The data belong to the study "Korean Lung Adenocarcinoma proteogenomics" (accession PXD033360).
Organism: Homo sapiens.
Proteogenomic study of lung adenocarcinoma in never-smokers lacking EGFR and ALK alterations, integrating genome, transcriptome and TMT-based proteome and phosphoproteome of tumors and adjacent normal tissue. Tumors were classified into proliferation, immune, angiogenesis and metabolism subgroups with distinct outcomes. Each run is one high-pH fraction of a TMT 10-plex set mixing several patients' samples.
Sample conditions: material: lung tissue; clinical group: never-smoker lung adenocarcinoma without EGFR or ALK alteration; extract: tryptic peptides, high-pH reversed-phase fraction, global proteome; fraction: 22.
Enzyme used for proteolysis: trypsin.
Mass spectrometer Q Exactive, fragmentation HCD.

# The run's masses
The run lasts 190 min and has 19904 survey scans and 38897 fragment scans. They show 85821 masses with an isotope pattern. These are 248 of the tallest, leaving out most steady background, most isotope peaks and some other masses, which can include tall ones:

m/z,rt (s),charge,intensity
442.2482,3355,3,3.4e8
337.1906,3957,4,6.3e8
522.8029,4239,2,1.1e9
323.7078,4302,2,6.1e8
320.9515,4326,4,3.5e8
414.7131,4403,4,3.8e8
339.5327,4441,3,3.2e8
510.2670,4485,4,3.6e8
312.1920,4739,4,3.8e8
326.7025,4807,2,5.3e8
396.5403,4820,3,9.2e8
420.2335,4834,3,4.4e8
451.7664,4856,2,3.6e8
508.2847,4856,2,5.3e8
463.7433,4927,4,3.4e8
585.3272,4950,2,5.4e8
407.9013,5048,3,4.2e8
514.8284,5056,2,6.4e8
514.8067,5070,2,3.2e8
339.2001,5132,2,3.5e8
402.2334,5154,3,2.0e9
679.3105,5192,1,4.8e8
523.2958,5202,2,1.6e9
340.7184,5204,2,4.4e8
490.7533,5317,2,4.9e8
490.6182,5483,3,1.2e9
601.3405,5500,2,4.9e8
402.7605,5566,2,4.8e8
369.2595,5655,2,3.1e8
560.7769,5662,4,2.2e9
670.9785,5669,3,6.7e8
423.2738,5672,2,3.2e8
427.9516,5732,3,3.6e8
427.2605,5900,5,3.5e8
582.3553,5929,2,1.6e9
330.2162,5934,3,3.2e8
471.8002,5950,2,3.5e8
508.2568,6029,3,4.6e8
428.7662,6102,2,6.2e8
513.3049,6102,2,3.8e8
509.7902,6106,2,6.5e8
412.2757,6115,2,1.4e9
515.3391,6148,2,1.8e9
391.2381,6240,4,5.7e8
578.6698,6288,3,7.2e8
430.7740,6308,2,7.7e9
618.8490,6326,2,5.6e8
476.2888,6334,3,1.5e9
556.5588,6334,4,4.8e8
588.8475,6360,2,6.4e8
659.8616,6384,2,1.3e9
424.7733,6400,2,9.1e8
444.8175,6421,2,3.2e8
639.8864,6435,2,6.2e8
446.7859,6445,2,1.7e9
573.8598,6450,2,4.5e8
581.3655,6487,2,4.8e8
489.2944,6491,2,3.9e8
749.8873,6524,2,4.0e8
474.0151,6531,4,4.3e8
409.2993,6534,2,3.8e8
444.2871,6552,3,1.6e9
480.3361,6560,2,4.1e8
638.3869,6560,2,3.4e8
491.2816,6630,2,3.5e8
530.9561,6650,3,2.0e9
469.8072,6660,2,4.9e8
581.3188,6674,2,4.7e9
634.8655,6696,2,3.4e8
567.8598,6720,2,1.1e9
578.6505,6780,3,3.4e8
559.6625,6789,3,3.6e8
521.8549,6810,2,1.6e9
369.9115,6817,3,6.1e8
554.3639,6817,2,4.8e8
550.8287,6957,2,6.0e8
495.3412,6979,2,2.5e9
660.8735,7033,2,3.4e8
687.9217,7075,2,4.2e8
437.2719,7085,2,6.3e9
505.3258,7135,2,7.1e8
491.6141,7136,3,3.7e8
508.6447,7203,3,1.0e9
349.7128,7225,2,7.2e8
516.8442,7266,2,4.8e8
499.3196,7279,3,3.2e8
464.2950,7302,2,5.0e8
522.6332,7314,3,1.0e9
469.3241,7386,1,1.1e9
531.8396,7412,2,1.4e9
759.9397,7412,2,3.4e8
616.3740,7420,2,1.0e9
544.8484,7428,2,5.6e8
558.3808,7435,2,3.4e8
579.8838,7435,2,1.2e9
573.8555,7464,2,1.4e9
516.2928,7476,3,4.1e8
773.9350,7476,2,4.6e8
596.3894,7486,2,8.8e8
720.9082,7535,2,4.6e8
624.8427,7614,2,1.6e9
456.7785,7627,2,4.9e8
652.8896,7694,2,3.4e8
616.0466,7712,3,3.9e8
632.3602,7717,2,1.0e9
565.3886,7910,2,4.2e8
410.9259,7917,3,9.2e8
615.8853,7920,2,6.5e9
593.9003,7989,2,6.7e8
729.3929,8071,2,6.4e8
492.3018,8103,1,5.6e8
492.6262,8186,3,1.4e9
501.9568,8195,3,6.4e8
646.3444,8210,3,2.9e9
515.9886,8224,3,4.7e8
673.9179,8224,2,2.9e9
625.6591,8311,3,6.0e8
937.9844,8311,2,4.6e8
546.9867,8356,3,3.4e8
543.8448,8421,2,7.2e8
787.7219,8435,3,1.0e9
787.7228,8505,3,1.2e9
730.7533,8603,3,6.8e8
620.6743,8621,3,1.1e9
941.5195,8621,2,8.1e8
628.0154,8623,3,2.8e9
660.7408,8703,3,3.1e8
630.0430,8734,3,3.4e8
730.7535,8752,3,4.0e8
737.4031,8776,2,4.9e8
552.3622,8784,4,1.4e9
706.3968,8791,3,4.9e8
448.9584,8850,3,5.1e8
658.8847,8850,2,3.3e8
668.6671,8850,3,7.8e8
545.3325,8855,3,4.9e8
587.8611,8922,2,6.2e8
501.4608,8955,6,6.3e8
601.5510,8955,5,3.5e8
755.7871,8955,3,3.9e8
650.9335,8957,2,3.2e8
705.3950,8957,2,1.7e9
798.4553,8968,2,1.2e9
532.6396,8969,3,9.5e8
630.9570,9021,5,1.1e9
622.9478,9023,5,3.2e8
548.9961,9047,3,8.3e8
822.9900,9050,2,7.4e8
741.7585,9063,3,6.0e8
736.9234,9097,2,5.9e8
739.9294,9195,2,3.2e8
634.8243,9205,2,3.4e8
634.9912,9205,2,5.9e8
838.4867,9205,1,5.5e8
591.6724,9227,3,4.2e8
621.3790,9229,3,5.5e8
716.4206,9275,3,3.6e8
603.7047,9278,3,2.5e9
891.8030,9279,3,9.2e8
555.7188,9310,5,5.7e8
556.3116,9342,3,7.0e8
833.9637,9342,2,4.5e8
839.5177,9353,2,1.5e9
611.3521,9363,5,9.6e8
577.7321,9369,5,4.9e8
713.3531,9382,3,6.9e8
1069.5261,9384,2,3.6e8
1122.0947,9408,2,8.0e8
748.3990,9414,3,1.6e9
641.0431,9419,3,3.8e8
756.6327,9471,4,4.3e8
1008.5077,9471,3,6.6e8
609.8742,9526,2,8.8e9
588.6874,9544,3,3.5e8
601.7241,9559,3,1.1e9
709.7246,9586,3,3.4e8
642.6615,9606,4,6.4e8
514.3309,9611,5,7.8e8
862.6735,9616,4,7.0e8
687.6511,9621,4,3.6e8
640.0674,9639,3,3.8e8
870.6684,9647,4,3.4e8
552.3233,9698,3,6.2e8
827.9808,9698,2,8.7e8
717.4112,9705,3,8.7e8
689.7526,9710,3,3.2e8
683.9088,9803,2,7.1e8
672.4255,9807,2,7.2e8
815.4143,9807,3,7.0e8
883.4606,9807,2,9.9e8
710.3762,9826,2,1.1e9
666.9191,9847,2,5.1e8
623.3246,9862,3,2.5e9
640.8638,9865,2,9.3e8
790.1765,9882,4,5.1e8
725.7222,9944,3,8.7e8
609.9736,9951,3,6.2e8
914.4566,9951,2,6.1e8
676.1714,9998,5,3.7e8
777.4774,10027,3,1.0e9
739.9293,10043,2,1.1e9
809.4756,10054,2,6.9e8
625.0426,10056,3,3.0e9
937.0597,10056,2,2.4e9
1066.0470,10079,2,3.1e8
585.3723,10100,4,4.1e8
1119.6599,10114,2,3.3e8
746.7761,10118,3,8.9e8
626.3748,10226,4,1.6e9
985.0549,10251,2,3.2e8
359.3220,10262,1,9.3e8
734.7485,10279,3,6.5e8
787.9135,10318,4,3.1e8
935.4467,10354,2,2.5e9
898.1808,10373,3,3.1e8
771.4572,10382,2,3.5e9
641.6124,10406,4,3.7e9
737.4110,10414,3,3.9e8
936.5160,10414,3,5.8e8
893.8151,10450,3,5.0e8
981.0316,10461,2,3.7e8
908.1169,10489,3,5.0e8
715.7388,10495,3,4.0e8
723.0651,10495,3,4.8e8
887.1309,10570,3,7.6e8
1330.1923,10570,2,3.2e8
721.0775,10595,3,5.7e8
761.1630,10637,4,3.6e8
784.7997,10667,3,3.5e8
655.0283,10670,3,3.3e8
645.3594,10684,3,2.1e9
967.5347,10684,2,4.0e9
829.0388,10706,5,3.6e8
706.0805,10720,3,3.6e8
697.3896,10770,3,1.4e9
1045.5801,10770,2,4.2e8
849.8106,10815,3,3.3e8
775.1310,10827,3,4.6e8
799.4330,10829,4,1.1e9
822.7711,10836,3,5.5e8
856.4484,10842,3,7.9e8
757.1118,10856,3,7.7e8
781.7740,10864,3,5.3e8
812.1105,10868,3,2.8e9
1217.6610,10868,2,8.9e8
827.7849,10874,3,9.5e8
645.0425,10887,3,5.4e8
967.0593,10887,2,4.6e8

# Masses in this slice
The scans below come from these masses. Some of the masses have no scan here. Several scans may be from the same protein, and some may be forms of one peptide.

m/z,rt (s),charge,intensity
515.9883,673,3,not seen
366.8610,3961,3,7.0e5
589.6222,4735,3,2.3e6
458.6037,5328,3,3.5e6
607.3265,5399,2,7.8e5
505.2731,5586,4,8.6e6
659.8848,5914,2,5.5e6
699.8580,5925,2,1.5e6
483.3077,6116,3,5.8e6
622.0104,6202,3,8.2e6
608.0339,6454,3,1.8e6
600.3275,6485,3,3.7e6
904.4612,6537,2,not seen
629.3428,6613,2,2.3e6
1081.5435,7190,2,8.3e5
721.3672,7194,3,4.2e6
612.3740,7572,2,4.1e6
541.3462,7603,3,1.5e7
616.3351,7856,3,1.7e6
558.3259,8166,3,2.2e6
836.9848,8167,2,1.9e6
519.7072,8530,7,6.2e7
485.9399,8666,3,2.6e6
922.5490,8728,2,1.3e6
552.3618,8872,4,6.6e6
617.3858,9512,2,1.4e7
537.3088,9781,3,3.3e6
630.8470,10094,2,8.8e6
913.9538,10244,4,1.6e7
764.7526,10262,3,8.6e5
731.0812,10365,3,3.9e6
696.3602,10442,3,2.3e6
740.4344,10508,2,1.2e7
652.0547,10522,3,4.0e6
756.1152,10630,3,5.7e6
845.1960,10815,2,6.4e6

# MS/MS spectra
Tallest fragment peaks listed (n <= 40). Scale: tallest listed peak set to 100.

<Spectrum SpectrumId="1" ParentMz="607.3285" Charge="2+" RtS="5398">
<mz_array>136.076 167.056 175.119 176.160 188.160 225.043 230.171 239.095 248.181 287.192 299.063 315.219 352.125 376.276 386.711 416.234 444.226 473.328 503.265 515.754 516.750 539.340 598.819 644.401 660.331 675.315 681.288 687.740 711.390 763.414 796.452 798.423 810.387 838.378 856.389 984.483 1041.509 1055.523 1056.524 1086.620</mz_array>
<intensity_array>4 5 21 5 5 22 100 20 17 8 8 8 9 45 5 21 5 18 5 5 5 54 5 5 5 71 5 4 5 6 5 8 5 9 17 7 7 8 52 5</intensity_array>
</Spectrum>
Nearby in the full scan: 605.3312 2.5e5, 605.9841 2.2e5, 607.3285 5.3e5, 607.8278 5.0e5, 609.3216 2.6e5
Fragment matches: 230.171 -> intact tag | 675.315 -> b5 | 539.340 -> y2 | 376.276 -> y1 | 416.234 -> b2 | 838.378 -> b6 | 287.192 -> b1 | 798.423 -> y5 | 503.265 -> b3 | 711.390 -> y4 | 598.819 -> precursor-NH3^2+ | 810.387 -> a6 | 136.076 -> imm(Y)
Proposed sequence: [+229.1629]-GESGDYK[+229.1629], very strong, 98%

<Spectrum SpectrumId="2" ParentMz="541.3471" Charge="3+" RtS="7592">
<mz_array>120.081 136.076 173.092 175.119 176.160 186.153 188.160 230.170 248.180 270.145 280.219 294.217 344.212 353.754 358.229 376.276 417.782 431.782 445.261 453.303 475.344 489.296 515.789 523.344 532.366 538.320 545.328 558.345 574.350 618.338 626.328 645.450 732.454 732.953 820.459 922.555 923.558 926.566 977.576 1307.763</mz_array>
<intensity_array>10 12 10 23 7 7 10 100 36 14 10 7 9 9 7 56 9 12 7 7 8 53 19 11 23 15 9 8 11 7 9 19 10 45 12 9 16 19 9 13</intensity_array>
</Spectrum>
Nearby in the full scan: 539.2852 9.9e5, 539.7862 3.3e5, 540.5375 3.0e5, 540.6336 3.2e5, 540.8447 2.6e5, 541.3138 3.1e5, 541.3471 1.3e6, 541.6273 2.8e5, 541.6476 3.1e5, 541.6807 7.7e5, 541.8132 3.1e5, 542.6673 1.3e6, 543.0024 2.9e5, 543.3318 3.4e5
Fragment matches: 230.170 -> intact tag | 376.276 -> y1 | 489.296 -> b4^2+ | 532.366 -> y3 | 645.450 -> y4 | 431.782 -> b3^2+ | 574.350 -> b6^2+ | 120.081 -> imm(F) | 977.576 -> b4 | 475.344 -> y2 | 294.217 -> b1^2+
Proposed sequence: [+229.1629]-K[+229.1629]FQDLGVK[+229.1629], very strong, 99%

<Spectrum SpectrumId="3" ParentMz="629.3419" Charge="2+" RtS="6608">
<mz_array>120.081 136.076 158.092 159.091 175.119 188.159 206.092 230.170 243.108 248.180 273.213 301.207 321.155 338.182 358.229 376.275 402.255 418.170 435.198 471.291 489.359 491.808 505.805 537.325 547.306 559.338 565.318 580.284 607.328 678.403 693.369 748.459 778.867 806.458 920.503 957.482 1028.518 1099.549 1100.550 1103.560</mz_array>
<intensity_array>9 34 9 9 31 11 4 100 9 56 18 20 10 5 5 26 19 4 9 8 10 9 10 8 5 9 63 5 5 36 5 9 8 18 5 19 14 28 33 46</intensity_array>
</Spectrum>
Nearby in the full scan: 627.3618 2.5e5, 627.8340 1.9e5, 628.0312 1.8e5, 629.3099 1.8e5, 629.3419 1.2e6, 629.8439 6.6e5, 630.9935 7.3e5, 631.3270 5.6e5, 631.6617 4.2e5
Fragment matches: 230.170 -> intact tag | 565.318 -> b3 | 678.403 -> b4 | 136.076 -> imm(Y) | 175.119 -> y1 | 301.207 -> b1 | 402.255 -> b2 | 957.482 -> y7 | 806.458 -> b5 | 273.213 -> a1 | 321.155 -> y2-NH3 | 158.092 -> y1-NH3 | 243.108 -> int(QN) | 435.198 -> y3-NH3 | 537.325 -> a3 | 338.182 -> y2 | 920.503 -> b6 | 547.306 -> b3-H2O | 693.369 -> y5 | 580.284 -> y4
Proposed sequence: [+229.1629]-ATYIQNYR, very strong, 99%

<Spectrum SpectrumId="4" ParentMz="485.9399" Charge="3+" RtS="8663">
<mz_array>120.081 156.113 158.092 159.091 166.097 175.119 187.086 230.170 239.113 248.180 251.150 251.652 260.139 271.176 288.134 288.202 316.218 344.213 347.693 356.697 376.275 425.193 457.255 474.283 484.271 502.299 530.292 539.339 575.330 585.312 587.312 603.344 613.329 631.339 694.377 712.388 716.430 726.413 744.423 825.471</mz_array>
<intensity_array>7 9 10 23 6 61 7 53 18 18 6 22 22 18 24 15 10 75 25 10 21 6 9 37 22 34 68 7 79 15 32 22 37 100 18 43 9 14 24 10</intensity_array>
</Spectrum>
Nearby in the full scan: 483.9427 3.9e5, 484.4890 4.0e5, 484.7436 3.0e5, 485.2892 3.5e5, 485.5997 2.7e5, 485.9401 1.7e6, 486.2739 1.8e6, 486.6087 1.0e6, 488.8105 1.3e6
Fragment matches: 631.339 -> b3 | 575.330 -> y4 | 344.213 -> b1 | 530.292 -> b2 | 175.119 -> y1 | 230.170 -> intact tag | 712.388 -> y5 | 474.283 -> y3 | 613.329 -> b3-H2O | 502.299 -> a2 | 347.693 -> y5-H2O^2+ | 744.423 -> b4 | 288.134 -> int(WT) | 159.091 -> imm(W) | 260.139 -> int(WT-CO) | 603.344 -> a3 | 239.113 -> int(HT) | 271.176 -> y2-NH3 | 694.377 -> y5-H2O | 288.202 -> y2 | 726.413 -> b4-H2O | 158.092 -> y1-NH3 | 356.697 -> y5^2+ | 825.471 -> y6 | 316.218 -> a1 | 457.255 -> y3-NH3 | 716.430 -> a4 | 251.150 -> int(IH) | 425.193 -> int(HTW)
Proposed sequence: [+229.1629]-NWTIHTWIR, very strong, 99%

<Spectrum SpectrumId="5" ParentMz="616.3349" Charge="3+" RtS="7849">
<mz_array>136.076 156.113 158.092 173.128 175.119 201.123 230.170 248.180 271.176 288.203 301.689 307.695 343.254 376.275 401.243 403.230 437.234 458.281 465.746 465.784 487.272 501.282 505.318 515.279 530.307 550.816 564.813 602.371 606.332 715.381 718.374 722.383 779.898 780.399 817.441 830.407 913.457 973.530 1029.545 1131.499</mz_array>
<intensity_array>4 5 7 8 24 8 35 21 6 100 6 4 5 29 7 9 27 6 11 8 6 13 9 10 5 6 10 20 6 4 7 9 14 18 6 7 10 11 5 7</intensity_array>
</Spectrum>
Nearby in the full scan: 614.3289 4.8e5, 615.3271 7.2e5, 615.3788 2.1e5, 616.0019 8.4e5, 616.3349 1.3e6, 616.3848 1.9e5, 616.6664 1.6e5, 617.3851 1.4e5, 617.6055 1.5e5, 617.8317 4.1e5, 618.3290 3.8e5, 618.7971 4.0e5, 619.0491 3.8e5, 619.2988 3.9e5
Fragment matches: 288.203 -> y2 | 230.170 -> intact tag | 437.234 -> b6^2+ | 175.119 -> y1 | 780.399 -> b13^2+ M+1 | 779.898 -> b13^2+ | 465.746 -> b7^2+ | 973.530 -> y9 | 564.813 -> b9^2+ | 913.457 -> b7-NH3 | 515.279 -> b8^2+ | 403.230 -> y3 | 722.383 -> b12^2+ | 201.123 -> int(VT) | 173.128 -> int(VT-CO) | 718.374 -> y6 | 158.092 -> y1-NH3 | 487.272 -> y9^2+ | 458.281 -> b2 | 606.332 -> b10-H2O^2+ | 271.176 -> y2-NH3 | 817.441 -> y7 | 343.254 -> b1 | 1029.545 -> b8 | 307.695 -> b3^2+
Proposed sequence: [+229.1629]-LDRSGDGVVTVDDLR selected as M+1, very strong, 99%

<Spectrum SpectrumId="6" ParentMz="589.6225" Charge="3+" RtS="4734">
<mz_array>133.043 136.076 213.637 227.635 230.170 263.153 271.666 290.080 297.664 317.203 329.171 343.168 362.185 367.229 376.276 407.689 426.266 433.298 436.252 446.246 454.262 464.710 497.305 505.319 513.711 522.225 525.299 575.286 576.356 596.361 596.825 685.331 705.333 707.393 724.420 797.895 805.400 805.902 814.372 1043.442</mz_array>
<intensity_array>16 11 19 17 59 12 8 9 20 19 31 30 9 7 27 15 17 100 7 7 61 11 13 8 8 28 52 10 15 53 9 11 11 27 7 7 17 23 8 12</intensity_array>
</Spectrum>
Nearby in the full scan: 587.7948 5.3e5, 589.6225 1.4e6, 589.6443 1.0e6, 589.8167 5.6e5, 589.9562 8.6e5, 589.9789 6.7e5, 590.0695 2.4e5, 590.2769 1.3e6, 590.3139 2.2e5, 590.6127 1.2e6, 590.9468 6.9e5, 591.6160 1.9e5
Fragment matches: no ion series assigned
Proposed sequence: no peptide assigned

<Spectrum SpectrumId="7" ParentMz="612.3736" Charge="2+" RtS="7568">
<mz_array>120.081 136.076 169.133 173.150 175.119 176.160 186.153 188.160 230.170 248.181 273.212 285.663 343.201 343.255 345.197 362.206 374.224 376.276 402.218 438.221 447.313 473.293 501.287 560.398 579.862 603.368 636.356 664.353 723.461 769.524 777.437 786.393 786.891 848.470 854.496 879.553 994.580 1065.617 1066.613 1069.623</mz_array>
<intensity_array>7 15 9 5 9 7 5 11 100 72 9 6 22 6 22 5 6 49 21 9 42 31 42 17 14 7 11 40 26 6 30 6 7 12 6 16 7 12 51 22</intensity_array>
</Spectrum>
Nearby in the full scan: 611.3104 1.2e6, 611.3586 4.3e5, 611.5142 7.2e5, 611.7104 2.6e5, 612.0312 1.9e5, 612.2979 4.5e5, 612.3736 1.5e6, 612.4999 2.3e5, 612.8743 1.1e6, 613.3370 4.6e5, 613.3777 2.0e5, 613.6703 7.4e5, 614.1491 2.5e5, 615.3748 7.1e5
Fragment matches: 230.170 -> intact tag | 376.276 -> y1 | 447.313 -> y2 | 501.287 -> b3 | 664.353 -> b4 | 473.293 -> a3 | 777.437 -> b5 | 723.461 -> y4 | 560.398 -> y3 | 136.076 -> imm(Y) | 848.470 -> b6 | 636.356 -> a4 | 273.212 -> a1 | 603.368 -> precursor-H2O^2+
Proposed sequence: [+229.1629]-AAEYIAK[+229.1629], very weak, 35%; or none of these, moderate, 65%

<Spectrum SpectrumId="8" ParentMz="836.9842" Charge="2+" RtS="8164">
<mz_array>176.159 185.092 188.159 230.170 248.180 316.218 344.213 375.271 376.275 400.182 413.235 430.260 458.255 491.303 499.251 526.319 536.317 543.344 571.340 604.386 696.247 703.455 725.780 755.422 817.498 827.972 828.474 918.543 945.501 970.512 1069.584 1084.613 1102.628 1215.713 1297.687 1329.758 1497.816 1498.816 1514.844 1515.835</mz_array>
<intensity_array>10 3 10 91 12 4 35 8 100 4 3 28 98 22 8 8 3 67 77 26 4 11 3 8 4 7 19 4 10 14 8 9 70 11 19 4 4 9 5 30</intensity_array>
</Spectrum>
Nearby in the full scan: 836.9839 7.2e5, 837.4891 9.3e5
Fragment matches: 376.275 -> y1 | 458.255 -> b2 | 230.170 -> intact tag | 571.340 -> b3 | 1102.628 -> y8 | 543.344 -> a3 | 344.213 -> b1 | 430.260 -> a2 | 604.386 -> y3 | 491.303 -> y2 | 828.474 -> precursor-NH3^2+ | 1297.687 -> b10 | 970.512 -> b7 | 703.455 -> y4 | 1215.713 -> y9 | 1084.613 -> y8-H2O | 499.251 -> int(PSTNV) | 755.422 -> b5 | 1069.584 -> b8 | 827.972 -> precursor-H2O^2+ | 918.543 -> y6 | 1329.758 -> y10 | 817.498 -> y5 | 316.218 -> a1 | 400.182 -> int(PSTN) | 185.092 -> int(PS)
Proposed sequence: [+229.1629]-NNLPSTNVLDK[+229.1629], very strong, 99%

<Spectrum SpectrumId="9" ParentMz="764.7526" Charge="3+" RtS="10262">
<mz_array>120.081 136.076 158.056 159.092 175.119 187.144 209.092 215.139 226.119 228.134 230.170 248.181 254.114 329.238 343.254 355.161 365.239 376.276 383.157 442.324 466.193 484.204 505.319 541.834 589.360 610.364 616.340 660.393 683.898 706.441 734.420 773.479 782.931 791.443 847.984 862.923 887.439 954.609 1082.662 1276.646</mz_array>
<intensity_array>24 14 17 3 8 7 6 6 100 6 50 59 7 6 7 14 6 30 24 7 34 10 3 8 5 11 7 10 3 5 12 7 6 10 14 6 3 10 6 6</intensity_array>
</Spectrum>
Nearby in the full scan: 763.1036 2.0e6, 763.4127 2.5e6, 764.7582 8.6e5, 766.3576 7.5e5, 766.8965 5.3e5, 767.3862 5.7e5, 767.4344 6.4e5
Fragment matches: 230.170 -> intact tag | 120.081 -> imm(F) | 660.393 -> b4 | 175.119 -> y1 | 773.479 -> b5 | 343.254 -> b1 | 442.324 -> b2 | 616.340 -> y5 | 589.360 -> b3
Proposed sequence: [+229.1629]-IVM[+15.9949]ALLQPTAQFDAQELR selected as M+3, very weak, 25%; or [+229.1629]-IVM[+15.9949]ALLQPTAQ[+0.9840]FDAQELR selected as M+2, very weak, 20%; or [+229.1629]-IVM[+15.9949]ALLQ[+0.9840]PTAQFDAQELR selected as M+2, very weak, 15%; or none of these, weak, 40%
Deamidation and a 13C precursor both add about 1 Da.

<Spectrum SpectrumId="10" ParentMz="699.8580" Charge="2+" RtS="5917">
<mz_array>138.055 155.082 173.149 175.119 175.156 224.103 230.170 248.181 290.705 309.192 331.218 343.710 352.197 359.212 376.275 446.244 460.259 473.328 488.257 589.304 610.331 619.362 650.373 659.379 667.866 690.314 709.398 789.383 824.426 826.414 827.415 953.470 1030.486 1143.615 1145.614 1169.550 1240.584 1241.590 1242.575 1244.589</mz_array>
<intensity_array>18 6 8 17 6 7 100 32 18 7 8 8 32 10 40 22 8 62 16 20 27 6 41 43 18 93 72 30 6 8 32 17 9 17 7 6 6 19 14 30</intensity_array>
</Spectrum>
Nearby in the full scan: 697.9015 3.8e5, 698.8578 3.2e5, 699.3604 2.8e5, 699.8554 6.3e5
Fragment matches: 230.170 -> intact tag | 690.314 -> b4 | 709.398 -> y7 | 352.197 -> y3-NH3 | 789.383 -> b5 | 610.331 -> y6 | 446.244 -> b2 | 175.119 -> y1 | 953.470 -> y9 | 1030.486 -> b8 | 331.218 -> b1 | 824.426 -> y8
Proposed sequence: [+229.1629]-TDEDVPSGPPR, very strong, 99%

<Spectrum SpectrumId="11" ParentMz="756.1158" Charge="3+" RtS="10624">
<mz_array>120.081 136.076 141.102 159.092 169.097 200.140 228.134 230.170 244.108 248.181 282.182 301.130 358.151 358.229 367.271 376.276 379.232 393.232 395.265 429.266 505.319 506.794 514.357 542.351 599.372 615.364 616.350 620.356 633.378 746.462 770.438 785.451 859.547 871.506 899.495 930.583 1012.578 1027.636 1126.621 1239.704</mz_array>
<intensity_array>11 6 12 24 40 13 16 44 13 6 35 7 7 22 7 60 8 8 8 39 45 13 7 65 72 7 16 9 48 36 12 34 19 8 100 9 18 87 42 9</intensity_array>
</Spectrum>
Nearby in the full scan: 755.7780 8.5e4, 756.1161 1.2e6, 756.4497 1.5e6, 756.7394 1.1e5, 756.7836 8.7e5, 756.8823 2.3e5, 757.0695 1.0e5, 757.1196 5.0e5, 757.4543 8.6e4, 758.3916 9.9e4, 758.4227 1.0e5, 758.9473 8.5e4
Fragment matches: 899.495 -> b6 | 1027.636 -> y7 | 599.372 -> b4 | 542.351 -> b3 | 376.276 -> y1 | 633.378 -> y3 | 505.319 -> y2 | 230.170 -> intact tag | 1126.621 -> b8 | 169.097 -> int(PA) | 429.266 -> b2 | 746.462 -> y4 | 282.182 -> int(IPA) | 785.451 -> b5 | 159.092 -> imm(W) | 358.229 -> b1 | 859.547 -> y5 | 1012.578 -> b7 | 228.134 -> int(NI) | 616.350 -> y3-NH3 | 200.140 -> int(NI-CO) | 244.108 -> int(GW) | 141.102 -> int(PA-CO) | 1239.704 -> b9 | 930.583 -> y6 | 395.265 -> int(IPAL) | 358.151 -> int(GWN) | 514.357 -> a3 | 615.364 -> y3-H2O | 301.130 -> int(WN)
Proposed sequence: [+229.1629]-QAIGWNINIPALLQEK[+229.1629], very strong, 99%

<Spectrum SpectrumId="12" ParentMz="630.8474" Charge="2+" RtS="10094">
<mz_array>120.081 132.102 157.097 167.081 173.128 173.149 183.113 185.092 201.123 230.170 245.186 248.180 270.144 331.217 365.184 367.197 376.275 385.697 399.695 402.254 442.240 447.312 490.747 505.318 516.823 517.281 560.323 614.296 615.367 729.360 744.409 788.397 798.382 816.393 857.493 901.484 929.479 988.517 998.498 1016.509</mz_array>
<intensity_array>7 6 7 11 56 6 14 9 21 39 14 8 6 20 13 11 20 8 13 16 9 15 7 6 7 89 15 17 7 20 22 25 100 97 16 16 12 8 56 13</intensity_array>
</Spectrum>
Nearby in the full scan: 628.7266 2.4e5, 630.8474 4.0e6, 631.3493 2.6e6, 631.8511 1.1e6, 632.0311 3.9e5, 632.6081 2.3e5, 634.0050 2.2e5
Fragment matches: 798.382 -> b6-H2O | 816.393 -> b6 | 517.281 -> b3 | 998.498 -> b8-H2O | 173.128 -> int(SL-CO) | 230.170 -> intact tag | 788.397 -> a6 | 744.409 -> y7 | 201.123 -> int(SL) | 729.360 -> b5 | 331.217 -> b1 | 614.296 -> b4-H2O | 402.254 -> b2 | 901.484 -> a7 | 245.186 -> y2 | 183.113 -> int(SL-H2O) | 1016.509 -> b8 | 929.479 -> b7 | 167.081 -> int(PS-H2O) | 185.092 -> int(PS) | 988.517 -> a8 | 157.097 -> int(PS-CO) | 132.102 -> y1
Proposed sequence: [+229.1629]-TADDPSLSLI, very strong, 98%

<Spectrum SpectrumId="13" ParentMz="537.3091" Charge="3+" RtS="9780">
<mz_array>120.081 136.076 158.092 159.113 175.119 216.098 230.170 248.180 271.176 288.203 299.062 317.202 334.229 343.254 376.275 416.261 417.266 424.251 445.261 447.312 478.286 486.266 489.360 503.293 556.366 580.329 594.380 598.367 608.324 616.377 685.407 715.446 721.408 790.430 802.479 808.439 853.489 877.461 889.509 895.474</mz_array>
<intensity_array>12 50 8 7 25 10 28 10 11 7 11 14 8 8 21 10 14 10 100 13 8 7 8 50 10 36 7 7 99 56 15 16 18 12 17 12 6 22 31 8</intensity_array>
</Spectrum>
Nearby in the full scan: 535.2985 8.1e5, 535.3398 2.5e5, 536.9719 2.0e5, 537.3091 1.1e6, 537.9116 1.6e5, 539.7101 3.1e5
Fragment matches: 445.261 -> b2 | 608.324 -> b3 | 616.377 -> y5 | 503.293 -> y4 | 136.076 -> imm(Y) | 580.329 -> a3 | 889.509 -> y8 | 230.170 -> intact tag | 175.119 -> y1 | 877.461 -> b6-H2O | 721.408 -> b4 | 802.479 -> y7 | 715.446 -> y6 | 317.202 -> b1 | 417.266 -> a2 | 790.430 -> b5-H2O | 808.439 -> b5 | 271.176 -> y2-NH3 | 216.098 -> int(SQ) | 416.261 -> y3 | 158.092 -> y1-NH3 | 895.474 -> b6 | 486.266 -> y4-NH3 | 598.367 -> y5-H2O | 288.203 -> y2
Proposed sequence: [+229.1629]-SQYLSSVLSQIR, very strong, 99%

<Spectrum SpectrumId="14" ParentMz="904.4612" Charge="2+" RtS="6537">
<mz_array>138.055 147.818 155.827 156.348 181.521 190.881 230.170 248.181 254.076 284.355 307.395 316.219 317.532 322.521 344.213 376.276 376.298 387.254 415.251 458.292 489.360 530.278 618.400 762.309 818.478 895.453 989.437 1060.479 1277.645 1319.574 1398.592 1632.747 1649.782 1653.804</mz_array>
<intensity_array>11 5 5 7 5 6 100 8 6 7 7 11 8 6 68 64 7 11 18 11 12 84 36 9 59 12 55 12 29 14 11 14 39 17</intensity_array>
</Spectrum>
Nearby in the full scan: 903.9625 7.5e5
Fragment matches: 230.170 -> intact tag | 530.278 -> b3 | 344.213 -> b1 | 376.276 -> y1 | 818.478 -> y5 | 989.437 -> b7 | 618.400 -> y3 | 1277.645 -> y9 | 415.251 -> b2 | 895.453 -> precursor-NH3^2+ | 489.360 -> y2 | 1060.479 -> b8 | 316.219 -> a1 | 387.254 -> a2
Proposed sequence: [+229.1629]-NADSQEDAEELK[+229.1629] selected as M+1, very strong, 99%

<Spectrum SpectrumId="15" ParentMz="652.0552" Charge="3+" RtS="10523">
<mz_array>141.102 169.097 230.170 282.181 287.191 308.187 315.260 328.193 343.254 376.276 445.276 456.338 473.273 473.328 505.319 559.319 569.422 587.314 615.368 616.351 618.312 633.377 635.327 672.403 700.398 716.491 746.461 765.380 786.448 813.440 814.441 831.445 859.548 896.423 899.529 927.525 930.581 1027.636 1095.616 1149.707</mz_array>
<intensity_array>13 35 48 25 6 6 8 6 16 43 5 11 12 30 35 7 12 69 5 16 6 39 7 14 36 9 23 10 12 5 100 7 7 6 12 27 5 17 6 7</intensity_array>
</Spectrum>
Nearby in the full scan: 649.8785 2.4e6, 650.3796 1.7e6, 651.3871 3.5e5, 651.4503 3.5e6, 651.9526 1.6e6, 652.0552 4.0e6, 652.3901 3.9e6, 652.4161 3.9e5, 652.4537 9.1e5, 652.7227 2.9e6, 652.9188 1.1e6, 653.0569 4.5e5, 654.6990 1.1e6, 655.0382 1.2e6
Against scan 11, this peptide measures about 312.18 Da lighter. Recurring here: scan 11's y1, y2, y3, y4, y5, y6 and y7. Shifted by that mass: that scan's b4 to 287.191 (b1 here), b5 to 473.273 (b2 here), b6 to 587.314 (b3 here), b7 to 700.398 (b4 here), b8 to 814.441 (b5 here).
Fragment matches: 814.441 -> b5 | 587.314 -> b3 | 230.170 -> intact tag | 376.276 -> y1 | 633.377 -> y3 | 700.398 -> b4 | 169.097 -> int(PA) | 505.319 -> y2 | 927.525 -> b6 | 282.181 -> int(IPA) | 746.461 -> y4 | 1027.636 -> y7 | 616.351 -> y3-NH3 | 672.403 -> a4 | 141.102 -> int(PA-CO) | 899.529 -> a6 | 786.448 -> a5 | 473.273 -> b2 | 859.548 -> y5 | 559.319 -> a3 | 1095.616 -> b8 | 287.191 -> b1 | 308.187 -> y3-H2O^2+ | 930.581 -> y6 | 615.368 -> y3-H2O | 445.276 -> a2
Proposed sequence: [+229.1629]-GWNINIPALLQEK[+229.1629], very strong, 99%

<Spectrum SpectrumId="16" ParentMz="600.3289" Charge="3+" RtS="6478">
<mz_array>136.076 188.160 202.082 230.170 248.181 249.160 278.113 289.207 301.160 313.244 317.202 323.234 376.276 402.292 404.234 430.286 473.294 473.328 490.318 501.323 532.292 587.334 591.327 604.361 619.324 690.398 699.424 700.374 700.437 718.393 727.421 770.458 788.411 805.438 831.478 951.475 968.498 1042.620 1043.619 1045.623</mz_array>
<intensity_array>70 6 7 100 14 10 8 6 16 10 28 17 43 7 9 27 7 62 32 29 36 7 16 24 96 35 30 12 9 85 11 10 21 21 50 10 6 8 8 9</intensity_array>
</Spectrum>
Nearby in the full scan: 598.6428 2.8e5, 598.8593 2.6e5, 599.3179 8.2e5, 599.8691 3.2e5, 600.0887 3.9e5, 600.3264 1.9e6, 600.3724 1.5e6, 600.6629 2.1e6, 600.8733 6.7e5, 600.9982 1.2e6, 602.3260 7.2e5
Fragment matches: 230.170 -> intact tag | 619.324 -> b4 | 718.393 -> b5 | 831.478 -> b6 | 376.276 -> y1 | 532.292 -> b3 | 690.398 -> a5 | 317.202 -> b1 | 591.327 -> a4 | 289.207 -> a1
Proposed sequence: [+229.1629]-SQSSVLADSETSK[+229.1629] selected as M+2, very strong, 98%

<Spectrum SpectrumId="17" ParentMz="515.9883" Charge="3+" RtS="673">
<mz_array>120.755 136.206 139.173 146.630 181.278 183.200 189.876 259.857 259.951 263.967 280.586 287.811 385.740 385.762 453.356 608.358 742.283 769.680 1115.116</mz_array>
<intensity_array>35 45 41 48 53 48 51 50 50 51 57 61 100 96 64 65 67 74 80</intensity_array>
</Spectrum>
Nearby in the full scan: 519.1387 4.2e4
Fragment matches: no ion series assigned
Proposed sequence: no reliable match

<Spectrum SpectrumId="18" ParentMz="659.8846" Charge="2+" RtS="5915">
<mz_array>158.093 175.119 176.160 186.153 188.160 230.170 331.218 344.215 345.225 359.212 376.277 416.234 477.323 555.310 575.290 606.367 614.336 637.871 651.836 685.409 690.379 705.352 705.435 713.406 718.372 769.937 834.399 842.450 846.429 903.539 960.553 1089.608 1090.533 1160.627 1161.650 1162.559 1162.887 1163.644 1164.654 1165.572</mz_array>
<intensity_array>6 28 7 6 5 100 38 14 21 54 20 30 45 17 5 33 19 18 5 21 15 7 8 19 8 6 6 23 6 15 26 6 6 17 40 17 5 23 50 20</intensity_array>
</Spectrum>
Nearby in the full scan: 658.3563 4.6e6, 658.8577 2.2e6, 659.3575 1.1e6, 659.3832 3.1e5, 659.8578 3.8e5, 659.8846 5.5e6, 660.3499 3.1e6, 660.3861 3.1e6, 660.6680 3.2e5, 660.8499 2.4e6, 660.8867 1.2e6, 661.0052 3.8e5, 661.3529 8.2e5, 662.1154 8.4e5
Fragment matches: 230.170 -> intact tag | 359.212 -> b1 | 477.323 -> y2 | 331.218 -> a1 | 606.367 -> y3 | 416.234 -> b2 | 960.553 -> y7 | 842.450 -> b6 | 685.409 -> a5 | 376.277 -> y1 | 713.406 -> b5 | 614.336 -> b4 | 903.539 -> y6 | 344.215 -> y4-H2O^2+ | 705.435 -> y4
Proposed sequence: [+229.1629]-EGPTVETK[+229.1629], very strong, 99%
Probably mixed in: [+229.1629]-GGPNYQEGLR, 2+, precursor 660.35. Ions: 175.119 -> y1 | 345.225 -> y3 | 555.310 -> b4 | 718.372 -> b5 | 846.429 -> b6

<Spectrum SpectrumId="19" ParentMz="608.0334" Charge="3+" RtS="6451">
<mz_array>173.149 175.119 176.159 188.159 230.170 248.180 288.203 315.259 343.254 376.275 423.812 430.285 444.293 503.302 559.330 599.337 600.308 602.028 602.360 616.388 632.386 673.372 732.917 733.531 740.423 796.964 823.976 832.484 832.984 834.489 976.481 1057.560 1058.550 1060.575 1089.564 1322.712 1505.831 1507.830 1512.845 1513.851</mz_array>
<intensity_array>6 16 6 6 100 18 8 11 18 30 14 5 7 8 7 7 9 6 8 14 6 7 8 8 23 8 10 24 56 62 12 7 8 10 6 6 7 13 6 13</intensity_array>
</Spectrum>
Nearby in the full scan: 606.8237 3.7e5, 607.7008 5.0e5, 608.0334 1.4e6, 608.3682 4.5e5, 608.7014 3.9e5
Fragment matches: 230.170 -> intact tag | 376.275 -> y1 | 740.423 -> y9^2+ | 343.254 -> b1 | 423.812 -> y3^2+ | 976.481 -> b7 | 315.259 -> a1 | 602.360 -> precursor-NH3^3+ | 733.531 -> y2 | 673.372 -> b4 | 559.330 -> b3 | 602.028 -> precursor-H2O^3+ | 632.386 -> y7^2+ | 1089.564 -> b8 | 430.285 -> b2
Proposed sequence: [+229.1629]-LSENSSEIK[+229.1629]K[+229.1629], very strong, 99%

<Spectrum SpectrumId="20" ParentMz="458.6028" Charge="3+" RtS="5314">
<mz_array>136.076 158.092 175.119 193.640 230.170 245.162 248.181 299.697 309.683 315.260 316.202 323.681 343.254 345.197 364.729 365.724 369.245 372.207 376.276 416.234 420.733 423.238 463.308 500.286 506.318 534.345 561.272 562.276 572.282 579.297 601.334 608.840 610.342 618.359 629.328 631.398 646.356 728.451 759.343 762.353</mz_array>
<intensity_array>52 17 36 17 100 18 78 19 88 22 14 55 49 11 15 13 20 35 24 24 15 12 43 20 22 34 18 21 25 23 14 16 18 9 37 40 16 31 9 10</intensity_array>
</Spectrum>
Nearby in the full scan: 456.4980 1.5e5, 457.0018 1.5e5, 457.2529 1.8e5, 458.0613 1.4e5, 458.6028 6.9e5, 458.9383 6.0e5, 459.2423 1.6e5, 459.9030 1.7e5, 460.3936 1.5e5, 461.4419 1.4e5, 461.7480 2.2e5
Fragment matches: 230.170 -> intact tag | 323.681 -> b3^2+ | 463.308 -> y2 | 631.398 -> y4 | 629.328 -> b3-NH3 | 372.207 -> b4^2+ | 534.345 -> y3 | 728.451 -> y5 | 376.276 -> y1 | 500.286 -> b2-NH3 | 193.640 -> b1^2+ | 646.356 -> b3 | 420.733 -> b5^2+ | 364.729 -> y5^2+ | 316.202 -> y4^2+ | 618.359 -> a3
Proposed sequence: [+229.1629]-RMEPPASK[+229.1629], very strong, 99%

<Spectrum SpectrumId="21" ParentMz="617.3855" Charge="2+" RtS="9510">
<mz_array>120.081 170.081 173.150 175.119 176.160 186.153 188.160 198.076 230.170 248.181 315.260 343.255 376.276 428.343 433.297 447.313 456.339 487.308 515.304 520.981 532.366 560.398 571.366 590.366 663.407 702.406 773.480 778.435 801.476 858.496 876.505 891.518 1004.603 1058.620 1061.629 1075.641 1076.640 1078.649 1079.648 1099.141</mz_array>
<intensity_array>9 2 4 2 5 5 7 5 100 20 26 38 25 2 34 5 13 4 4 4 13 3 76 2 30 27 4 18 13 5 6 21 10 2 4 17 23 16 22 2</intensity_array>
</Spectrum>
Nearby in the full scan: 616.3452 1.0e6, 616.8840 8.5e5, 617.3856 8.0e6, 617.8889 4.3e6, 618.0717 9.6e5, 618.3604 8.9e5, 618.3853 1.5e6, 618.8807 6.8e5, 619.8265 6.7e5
Fragment matches: 230.170 -> intact tag | 571.366 -> b3 | 343.255 -> b1 | 433.297 -> y2 | 663.407 -> y4 | 702.406 -> b4 | 315.260 -> a1 | 376.276 -> y1 | 891.518 -> y6 | 778.435 -> y5 | 456.339 -> b2 | 801.476 -> b5 | 532.366 -> y3 | 858.496 -> b6 | 773.480 -> a5 | 428.343 -> a2
Proposed sequence: [+229.1629]-LLDMVGK[+229.1629], very strong, 99%

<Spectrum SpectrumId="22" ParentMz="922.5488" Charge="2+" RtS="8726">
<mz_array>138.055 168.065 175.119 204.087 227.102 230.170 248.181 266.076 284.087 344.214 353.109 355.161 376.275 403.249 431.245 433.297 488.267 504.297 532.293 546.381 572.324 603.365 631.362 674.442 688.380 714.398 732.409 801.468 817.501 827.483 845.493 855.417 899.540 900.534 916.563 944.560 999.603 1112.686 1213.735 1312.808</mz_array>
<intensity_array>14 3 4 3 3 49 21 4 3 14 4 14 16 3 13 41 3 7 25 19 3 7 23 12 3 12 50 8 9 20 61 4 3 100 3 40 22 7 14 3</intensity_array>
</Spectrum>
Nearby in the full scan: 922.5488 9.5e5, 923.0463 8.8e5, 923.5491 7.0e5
Fragment matches: 900.534 -> y6 | 845.493 -> b6 | 732.409 -> b5 | 230.170 -> intact tag | 433.297 -> y2 | 944.560 -> b7 | 532.293 -> b3 | 631.362 -> b4 | 999.603 -> y7 | 827.483 -> b6-H2O | 546.381 -> y3 | 376.275 -> y1 | 355.161 -> int(PEQ) | 344.214 -> b1 | 1213.735 -> y9 | 431.245 -> b2 | 714.398 -> b5-H2O | 674.442 -> y4 | 817.501 -> a6 | 504.297 -> a3 | 1112.686 -> y8 | 603.365 -> a4 | 916.563 -> a7 | 227.102 -> int(PE) | 1312.808 -> y10 | 403.249 -> a2
Proposed sequence: [+229.1629]-NSTVTLVPEQIGK[+229.1629], very strong, 99%

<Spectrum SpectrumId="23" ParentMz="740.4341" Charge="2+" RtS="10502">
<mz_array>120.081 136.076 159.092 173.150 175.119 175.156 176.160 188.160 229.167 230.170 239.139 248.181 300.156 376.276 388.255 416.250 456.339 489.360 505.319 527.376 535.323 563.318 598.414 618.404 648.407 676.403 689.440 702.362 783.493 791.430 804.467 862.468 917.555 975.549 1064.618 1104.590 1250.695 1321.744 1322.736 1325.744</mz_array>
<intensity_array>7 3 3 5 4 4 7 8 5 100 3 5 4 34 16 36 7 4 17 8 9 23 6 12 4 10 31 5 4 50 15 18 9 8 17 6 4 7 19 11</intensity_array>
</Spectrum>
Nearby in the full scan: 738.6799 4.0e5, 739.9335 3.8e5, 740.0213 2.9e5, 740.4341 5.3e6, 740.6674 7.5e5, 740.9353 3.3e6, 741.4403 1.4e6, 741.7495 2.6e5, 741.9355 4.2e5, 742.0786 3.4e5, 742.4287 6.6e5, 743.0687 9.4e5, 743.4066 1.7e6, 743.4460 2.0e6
Fragment matches: 230.170 -> intact tag | 791.430 -> b4 | 416.250 -> b1 | 376.276 -> y1 | 689.440 -> y4 | 563.318 -> b2 | 862.468 -> b5 | 1064.618 -> y7 | 505.319 -> y2 | 388.255 -> a1 | 804.467 -> y5 | 618.404 -> y3 | 676.403 -> b3 | 917.555 -> y6 | 535.323 -> a2 | 975.549 -> b6 | 120.081 -> imm(F) | 1104.590 -> b7 | 648.407 -> a3 | 300.156 -> int(LDA) | 159.092 -> imm(W)
Proposed sequence: [+229.1629]-WFLDALEK[+229.1629], very strong, 99%

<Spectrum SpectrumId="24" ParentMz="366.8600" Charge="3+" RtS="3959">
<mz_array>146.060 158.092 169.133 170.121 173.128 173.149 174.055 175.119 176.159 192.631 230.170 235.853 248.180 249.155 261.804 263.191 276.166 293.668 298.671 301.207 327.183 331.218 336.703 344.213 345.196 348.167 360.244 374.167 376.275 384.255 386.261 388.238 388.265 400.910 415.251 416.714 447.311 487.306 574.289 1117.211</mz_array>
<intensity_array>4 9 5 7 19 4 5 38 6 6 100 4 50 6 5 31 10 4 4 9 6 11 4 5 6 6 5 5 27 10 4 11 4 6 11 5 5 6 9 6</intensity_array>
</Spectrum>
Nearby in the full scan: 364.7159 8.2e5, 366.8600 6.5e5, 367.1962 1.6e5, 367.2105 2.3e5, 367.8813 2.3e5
Fragment matches: no ion series assigned
Proposed sequence: none found

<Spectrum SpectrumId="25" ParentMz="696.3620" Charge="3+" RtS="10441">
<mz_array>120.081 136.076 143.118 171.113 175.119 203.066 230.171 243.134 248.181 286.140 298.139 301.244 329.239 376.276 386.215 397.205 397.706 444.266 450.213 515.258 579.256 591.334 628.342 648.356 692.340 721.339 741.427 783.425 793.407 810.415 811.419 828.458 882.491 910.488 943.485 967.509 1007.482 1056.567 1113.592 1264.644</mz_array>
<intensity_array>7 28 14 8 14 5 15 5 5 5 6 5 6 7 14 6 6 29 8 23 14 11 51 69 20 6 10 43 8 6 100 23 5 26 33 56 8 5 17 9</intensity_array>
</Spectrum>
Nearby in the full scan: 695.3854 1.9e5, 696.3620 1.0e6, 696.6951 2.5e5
Fragment matches: 811.419 -> b5 | 648.356 -> b4 | 967.509 -> b7 | 628.342 -> y5-CH4SO | 783.425 -> a5 | 943.485 -> y8-CH4SO | 444.266 -> b2 | 136.076 -> imm(Y) | 910.488 -> b6 | 828.458 -> y7-CH4SO | 515.258 -> y4-CH4SO | 692.340 -> y5 | 1113.592 -> y10-CH4SO | 230.171 -> intact tag | 386.215 -> y3-CH4SO | 143.118 -> int(GI-CO) | 175.119 -> y1 | 579.256 -> y4 | 591.334 -> b3 | 741.427 -> y6-CH4SO | 1264.644 -> b10-H2O | 450.213 -> y3 | 793.407 -> b5-H2O | 171.113 -> int(GI) | 1007.482 -> y8 | 120.081 -> imm(F) | 329.239 -> b1 | 882.491 -> a6 | 301.244 -> a1 | 286.140 -> int(GID) | 243.134 -> int(LE) | 203.066 -> int(DS) | 1056.567 -> y9-CH4SO
Proposed sequence: [+229.1629]-VDFGYVGIDSILEQM[+15.9949]R, very strong, 99%

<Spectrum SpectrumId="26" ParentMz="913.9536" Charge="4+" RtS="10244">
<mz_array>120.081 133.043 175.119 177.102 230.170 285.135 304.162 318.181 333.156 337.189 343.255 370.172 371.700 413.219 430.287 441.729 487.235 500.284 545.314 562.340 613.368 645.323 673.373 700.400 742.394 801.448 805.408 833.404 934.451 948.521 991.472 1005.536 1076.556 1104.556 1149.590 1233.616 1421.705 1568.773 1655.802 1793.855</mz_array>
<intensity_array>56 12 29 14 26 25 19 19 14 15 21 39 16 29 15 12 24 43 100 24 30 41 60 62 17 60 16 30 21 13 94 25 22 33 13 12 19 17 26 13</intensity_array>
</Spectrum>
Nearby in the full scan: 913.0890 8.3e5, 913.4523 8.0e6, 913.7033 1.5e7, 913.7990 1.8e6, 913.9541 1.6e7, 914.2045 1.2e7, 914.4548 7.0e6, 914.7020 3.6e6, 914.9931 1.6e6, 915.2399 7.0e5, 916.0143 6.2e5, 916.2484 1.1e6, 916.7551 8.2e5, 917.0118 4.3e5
Fragment matches: 545.314 -> b3 | 991.472 -> b7 | 700.400 -> y6-CH4SO | 673.373 -> b4 | 801.448 -> y7-CH4SO | 120.081 -> imm(F) | 500.284 -> y4-CH4SO | 1104.556 -> b8 | 613.368 -> y5-CH4SO | 833.404 -> b5 | 175.119 -> y1 | 1655.802 -> y17-CH4SO | 230.170 -> intact tag | 1005.536 -> y9-CH4SO | 285.135 -> int(FH) | 1076.556 -> a8 | 934.451 -> b6 | 343.255 -> b1 | 304.162 -> y2 | 318.181 -> int(GFL) | 1421.705 -> y15-CH4SO | 1568.773 -> y16-CH4SO | 805.408 -> a5 | 430.287 -> b2 | 333.156 -> int(QGF) | 948.521 -> y8-CH4SO | 1149.590 -> y11-CH4SO | 133.043 -> imm(C(cam))
Proposed sequence: [+229.1629]-LSDQC[+57.0215]TGLQGFLVFHSFGGGTGSGFTSLLM[+15.9949]ER selected as M+1, strong, 90%

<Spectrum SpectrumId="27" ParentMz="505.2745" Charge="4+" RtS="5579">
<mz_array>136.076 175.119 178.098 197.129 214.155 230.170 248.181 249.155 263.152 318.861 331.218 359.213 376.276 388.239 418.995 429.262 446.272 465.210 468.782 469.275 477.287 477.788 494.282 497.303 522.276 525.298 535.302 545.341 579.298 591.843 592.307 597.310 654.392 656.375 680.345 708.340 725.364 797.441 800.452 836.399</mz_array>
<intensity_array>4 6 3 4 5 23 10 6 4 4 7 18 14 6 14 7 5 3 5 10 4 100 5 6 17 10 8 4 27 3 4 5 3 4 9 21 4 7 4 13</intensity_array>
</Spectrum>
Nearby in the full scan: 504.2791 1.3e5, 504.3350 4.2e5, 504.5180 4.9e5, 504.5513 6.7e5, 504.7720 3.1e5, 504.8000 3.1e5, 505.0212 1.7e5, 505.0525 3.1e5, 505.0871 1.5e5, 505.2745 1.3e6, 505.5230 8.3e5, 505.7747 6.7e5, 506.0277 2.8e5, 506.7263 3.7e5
Fragment matches: 477.788 -> y6^2+ | 579.298 -> b3 | 230.170 -> intact tag | 708.340 -> b4 | 359.213 -> b1 | 522.276 -> b2 | 376.276 -> y1 | 836.399 -> b5 | 469.275 -> y6-NH3^2+ | 680.345 -> a4 | 535.302 -> y7^2+ | 429.262 -> y5^2+ | 331.218 -> a1 | 468.782 -> y6-H2O^2+ | 494.282 -> a2 | 136.076 -> imm(Y) | 318.861 -> y6^3+ | 591.843 -> y8^2+
Proposed sequence: [+229.1629]-EYGEQIDPSTHRK[+229.1629], very strong, 99%

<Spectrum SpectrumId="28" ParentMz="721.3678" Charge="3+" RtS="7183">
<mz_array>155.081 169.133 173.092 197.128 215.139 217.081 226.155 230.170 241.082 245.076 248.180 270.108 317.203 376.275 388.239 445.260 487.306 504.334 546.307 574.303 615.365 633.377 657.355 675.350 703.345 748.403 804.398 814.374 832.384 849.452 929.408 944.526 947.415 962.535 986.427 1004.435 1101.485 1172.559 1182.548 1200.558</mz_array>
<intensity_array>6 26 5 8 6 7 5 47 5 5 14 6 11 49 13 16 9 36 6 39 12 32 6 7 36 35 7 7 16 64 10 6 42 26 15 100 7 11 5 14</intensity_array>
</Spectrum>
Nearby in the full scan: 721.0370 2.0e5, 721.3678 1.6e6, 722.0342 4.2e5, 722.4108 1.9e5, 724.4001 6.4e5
Fragment matches: 1004.435 -> b8 | 849.452 -> y5 | 376.275 -> y1 | 230.170 -> intact tag | 947.415 -> b7 | 574.303 -> b4 | 703.345 -> b5 | 504.334 -> y2 | 748.403 -> y4 | 633.377 -> y3 | 169.133 -> int(PV-CO) | 962.535 -> y6 | 832.384 -> b6 | 445.260 -> b3 | 986.427 -> b8-H2O | 1200.558 -> b10 | 388.239 -> b2 | 615.365 -> y3-H2O | 1172.559 -> a10 | 317.203 -> b1 | 929.408 -> b7-H2O | 487.306 -> y2-NH3 | 197.128 -> int(PV) | 675.350 -> a5 | 217.081 -> int(TD) | 1101.485 -> b9 | 814.374 -> b6-H2O | 804.398 -> a6 | 215.139 -> int(LT) | 155.081 -> int(GP) | 270.108 -> int(DGP) | 546.307 -> a4 | 944.526 -> y6-H2O | 1182.548 -> b10-H2O | 245.076 -> int(ED)
Proposed sequence: [+229.1629]-SAGEEEDGPVLTDEQK[+229.1629], very strong, 99%

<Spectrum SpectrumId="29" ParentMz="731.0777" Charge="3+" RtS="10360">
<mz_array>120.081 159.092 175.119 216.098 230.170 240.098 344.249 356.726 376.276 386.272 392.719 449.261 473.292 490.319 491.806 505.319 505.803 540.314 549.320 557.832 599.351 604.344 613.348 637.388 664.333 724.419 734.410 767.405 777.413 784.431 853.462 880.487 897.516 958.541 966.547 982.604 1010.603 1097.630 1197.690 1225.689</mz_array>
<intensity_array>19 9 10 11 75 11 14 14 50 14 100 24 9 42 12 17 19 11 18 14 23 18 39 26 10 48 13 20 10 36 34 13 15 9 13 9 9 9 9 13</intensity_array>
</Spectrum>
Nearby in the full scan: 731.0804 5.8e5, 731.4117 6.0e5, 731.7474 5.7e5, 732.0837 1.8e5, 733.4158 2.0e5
Fragment matches: 392.719 -> b4^2+ | 230.170 -> intact tag | 376.276 -> y1 | 724.419 -> y4 | 490.319 -> y2 | 613.348 -> b8^2+ | 784.431 -> b4 | 853.462 -> y5 | 637.388 -> y3 | 449.261 -> b5^2+ | 767.405 -> b4-NH3 | 505.803 -> b6^2+ | 120.081 -> imm(F) | 604.344 -> b8-H2O^2+ | 549.320 -> b7^2+ | 897.516 -> b5 | 386.272 -> b1 | 966.547 -> y6 | 734.410 -> b10^2+ | 1225.689 -> b8 | 880.487 -> b5-NH3 | 540.314 -> b7-H2O^2+ | 216.098 -> int(SQ) | 1197.690 -> a8 | 1010.603 -> b6 | 473.292 -> y2-NH3 | 982.604 -> a6 | 159.092 -> imm(W) | 1097.630 -> b7
Proposed sequence: [+229.1629]-RPWDLISQLESFNK[+229.1629], very strong, 99%

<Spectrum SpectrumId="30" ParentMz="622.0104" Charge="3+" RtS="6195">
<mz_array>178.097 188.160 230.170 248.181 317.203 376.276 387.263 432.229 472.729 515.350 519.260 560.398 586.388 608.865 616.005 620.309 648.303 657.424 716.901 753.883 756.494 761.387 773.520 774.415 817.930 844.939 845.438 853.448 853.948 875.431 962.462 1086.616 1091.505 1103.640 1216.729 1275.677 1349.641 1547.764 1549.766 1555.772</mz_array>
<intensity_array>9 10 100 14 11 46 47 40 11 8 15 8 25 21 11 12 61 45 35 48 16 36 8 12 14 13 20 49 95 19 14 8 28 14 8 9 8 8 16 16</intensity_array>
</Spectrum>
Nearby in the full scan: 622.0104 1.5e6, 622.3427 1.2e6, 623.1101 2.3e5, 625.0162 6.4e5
Fragment matches: 230.170 -> intact tag | 648.303 -> b4 | 387.263 -> y5^2+ | 376.276 -> y1 | 657.424 -> y4-NH3 | 432.229 -> b2 | 761.387 -> b5 | 716.901 -> y11^2+ | 1091.505 -> b8 | 586.388 -> y3-NH3 | 608.865 -> y9^2+ | 875.431 -> b6 | 756.494 -> y5-NH3 | 519.260 -> b3 | 1103.640 -> y8 | 962.462 -> b7 | 774.415 -> y12^2+ | 620.309 -> a4 | 616.005 -> precursor-H2O^3+ | 317.203 -> b1 | 1086.616 -> y8-NH3 | 1216.729 -> y9 | 773.520 -> y5 | 515.350 -> y2-NH3
Proposed sequence: [+229.1629]-SDSELNSEVAARK[+229.1629], very strong, 99%

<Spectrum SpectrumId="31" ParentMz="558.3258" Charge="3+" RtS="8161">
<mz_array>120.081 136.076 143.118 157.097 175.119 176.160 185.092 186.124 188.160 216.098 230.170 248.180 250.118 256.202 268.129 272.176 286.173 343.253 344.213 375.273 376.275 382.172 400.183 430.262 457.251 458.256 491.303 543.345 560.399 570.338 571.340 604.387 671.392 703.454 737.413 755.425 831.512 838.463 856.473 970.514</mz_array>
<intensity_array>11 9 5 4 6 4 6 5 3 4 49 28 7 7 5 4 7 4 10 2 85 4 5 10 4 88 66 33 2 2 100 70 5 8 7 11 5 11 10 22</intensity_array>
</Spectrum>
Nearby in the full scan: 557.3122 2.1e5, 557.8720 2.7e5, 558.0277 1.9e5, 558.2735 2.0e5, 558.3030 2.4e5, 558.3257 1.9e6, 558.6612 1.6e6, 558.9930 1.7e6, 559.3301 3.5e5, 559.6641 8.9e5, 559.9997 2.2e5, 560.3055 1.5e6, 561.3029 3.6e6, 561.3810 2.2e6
The same neutral mass as scan 8, in a different charge state and at about the same time. The peaks in common include that scan's b2, b3, b5, b7, y1, y2, y3 and y4.
Fragment matches: 571.340 -> b3 | 458.256 -> b2 | 376.275 -> y1 | 604.387 -> y3 | 491.303 -> y2 | 230.170 -> intact tag | 543.345 -> a3 | 970.514 -> b7 | 755.425 -> b5 | 838.463 -> b6-H2O | 430.262 -> a2 | 856.473 -> b6 | 344.213 -> b1 | 703.454 -> y4 | 737.413 -> b5-H2O | 185.092 -> int(PS) | 400.183 -> int(PSTN) | 216.098 -> int(TN) | 157.097 -> int(PS-CO)
Proposed sequence: [+229.1629]-NNLPSTNVLDK[+229.1629], very strong, 99%

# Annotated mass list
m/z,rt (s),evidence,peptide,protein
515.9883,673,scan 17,unknown,-
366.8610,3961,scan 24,unknown,-
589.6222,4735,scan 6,unknown,-
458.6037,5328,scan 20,[+229.1629]-RMEPPASK[+229.1629],SEPTIN9
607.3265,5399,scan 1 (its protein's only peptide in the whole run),[+229.1629]-GESGDYK[+229.1629],C1QB (rests on one peptide)
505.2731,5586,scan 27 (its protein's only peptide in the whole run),[+229.1629]-EYGEQIDPSTHRK[+229.1629],CNPY2 (rests on one peptide)
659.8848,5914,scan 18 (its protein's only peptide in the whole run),[+229.1629]-EGPTVETK[+229.1629],KIAA1143 (rests on one peptide)
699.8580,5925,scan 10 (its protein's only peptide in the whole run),[+229.1629]-TDEDVPSGPPR,PTPRF (rests on one peptide)
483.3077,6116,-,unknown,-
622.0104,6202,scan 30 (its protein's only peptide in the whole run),[+229.1629]-SDSELNSEVAARK[+229.1629],CYBRD1 (rests on one peptide)
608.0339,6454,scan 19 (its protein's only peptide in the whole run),[+229.1629]-LSENSSEIK[+229.1629]K[+229.1629],VPS8 (rests on one peptide)
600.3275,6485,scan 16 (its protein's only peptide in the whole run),[+229.1629]-SQSSVLADSETSK[+229.1629] selected as M+2,MUC16 (rests on one peptide)
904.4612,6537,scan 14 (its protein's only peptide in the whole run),[+229.1629]-NADSQEDAEELK[+229.1629] selected as M+1,JCAD (rests on one peptide)
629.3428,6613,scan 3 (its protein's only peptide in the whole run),[+229.1629]-ATYIQNYR,CTBS (rests on one peptide)
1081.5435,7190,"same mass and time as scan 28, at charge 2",[+229.1629]-SAGEEEDGPVLTDEQK[+229.1629],ARL6IP4
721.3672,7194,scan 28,[+229.1629]-SAGEEEDGPVLTDEQK[+229.1629],ARL6IP4
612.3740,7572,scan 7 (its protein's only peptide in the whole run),[+229.1629]-AAEYIAK[+229.1629] (only a guess),"CHN1, if the peptide is right (rests on one peptide)"
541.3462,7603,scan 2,[+229.1629]-K[+229.1629]FQDLGVK[+229.1629],SEPTIN9
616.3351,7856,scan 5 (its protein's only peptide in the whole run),[+229.1629]-LDRSGDGVVTVDDLR selected as M+1,CAPS (rests on one peptide)
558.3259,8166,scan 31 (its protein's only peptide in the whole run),[+229.1629]-NNLPSTNVLDK[+229.1629],MYO1A (rests on one peptide)
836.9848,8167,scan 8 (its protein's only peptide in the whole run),[+229.1629]-NNLPSTNVLDK[+229.1629],MYO1A (rests on one peptide)
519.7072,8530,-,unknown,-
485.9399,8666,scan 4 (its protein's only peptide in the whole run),[+229.1629]-NWTIHTWIR,MRPS27 (rests on one peptide)
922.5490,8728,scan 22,[+229.1629]-NSTVTLVPEQIGK[+229.1629],TOM1L1
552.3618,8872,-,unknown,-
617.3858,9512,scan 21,[+229.1629]-LLDMVGK[+229.1629],RHEB
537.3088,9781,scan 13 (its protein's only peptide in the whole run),[+229.1629]-SQYLSSVLSQIR,KBTBD2 (rests on one peptide)
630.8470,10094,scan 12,[+229.1629]-TADDPSLSLI,DDOST
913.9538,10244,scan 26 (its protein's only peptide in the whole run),[+229.1629]-LSDQC[+57.0215]TGLQGFLVFHSFGGGTGSGFTSLLM[+15.9949]ER selected as M+1,TUBA4A (rests on one peptide)
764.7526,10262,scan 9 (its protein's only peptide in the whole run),[+229.1629]-IVM[+15.9949]ALLQPTAQFDAQELR selected as M+3 (only a guess),"ANXA9, if the peptide is right (rests on one peptide)"
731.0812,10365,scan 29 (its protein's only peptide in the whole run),[+229.1629]-RPWDLISQLESFNK[+229.1629],JCAD (rests on one peptide)
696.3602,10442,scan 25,[+229.1629]-VDFGYVGIDSILEQM[+15.9949]R,SEPTIN9
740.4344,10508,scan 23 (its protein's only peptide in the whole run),[+229.1629]-WFLDALEK[+229.1629],CDC16 (rests on one peptide)
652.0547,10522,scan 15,[+229.1629]-GWNINIPALLQEK[+229.1629],WDR37
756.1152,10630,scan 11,[+229.1629]-QAIGWNINIPALLQEK[+229.1629],WDR37
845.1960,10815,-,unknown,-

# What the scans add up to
- Scans 2, 20 and 25: 3 peptides of Septin-9 (SEPTIN9, Q9UHD8). These scans cover residues 62-69, 164-171 and 274-289 of its 586 residues.
- Scans 11 and 15: 2 peptides of WD repeat-containing protein 37 (WDR37, Q9Y2I8). These scans cover residues 479-494 of its 494 residues.
- Scans 14 and 29: 2 peptides of Junctional cadherin 5-associated protein (JCAD, Q9P266). These scans cover residues 827-840 and 1278-1289 of its 1359 residues.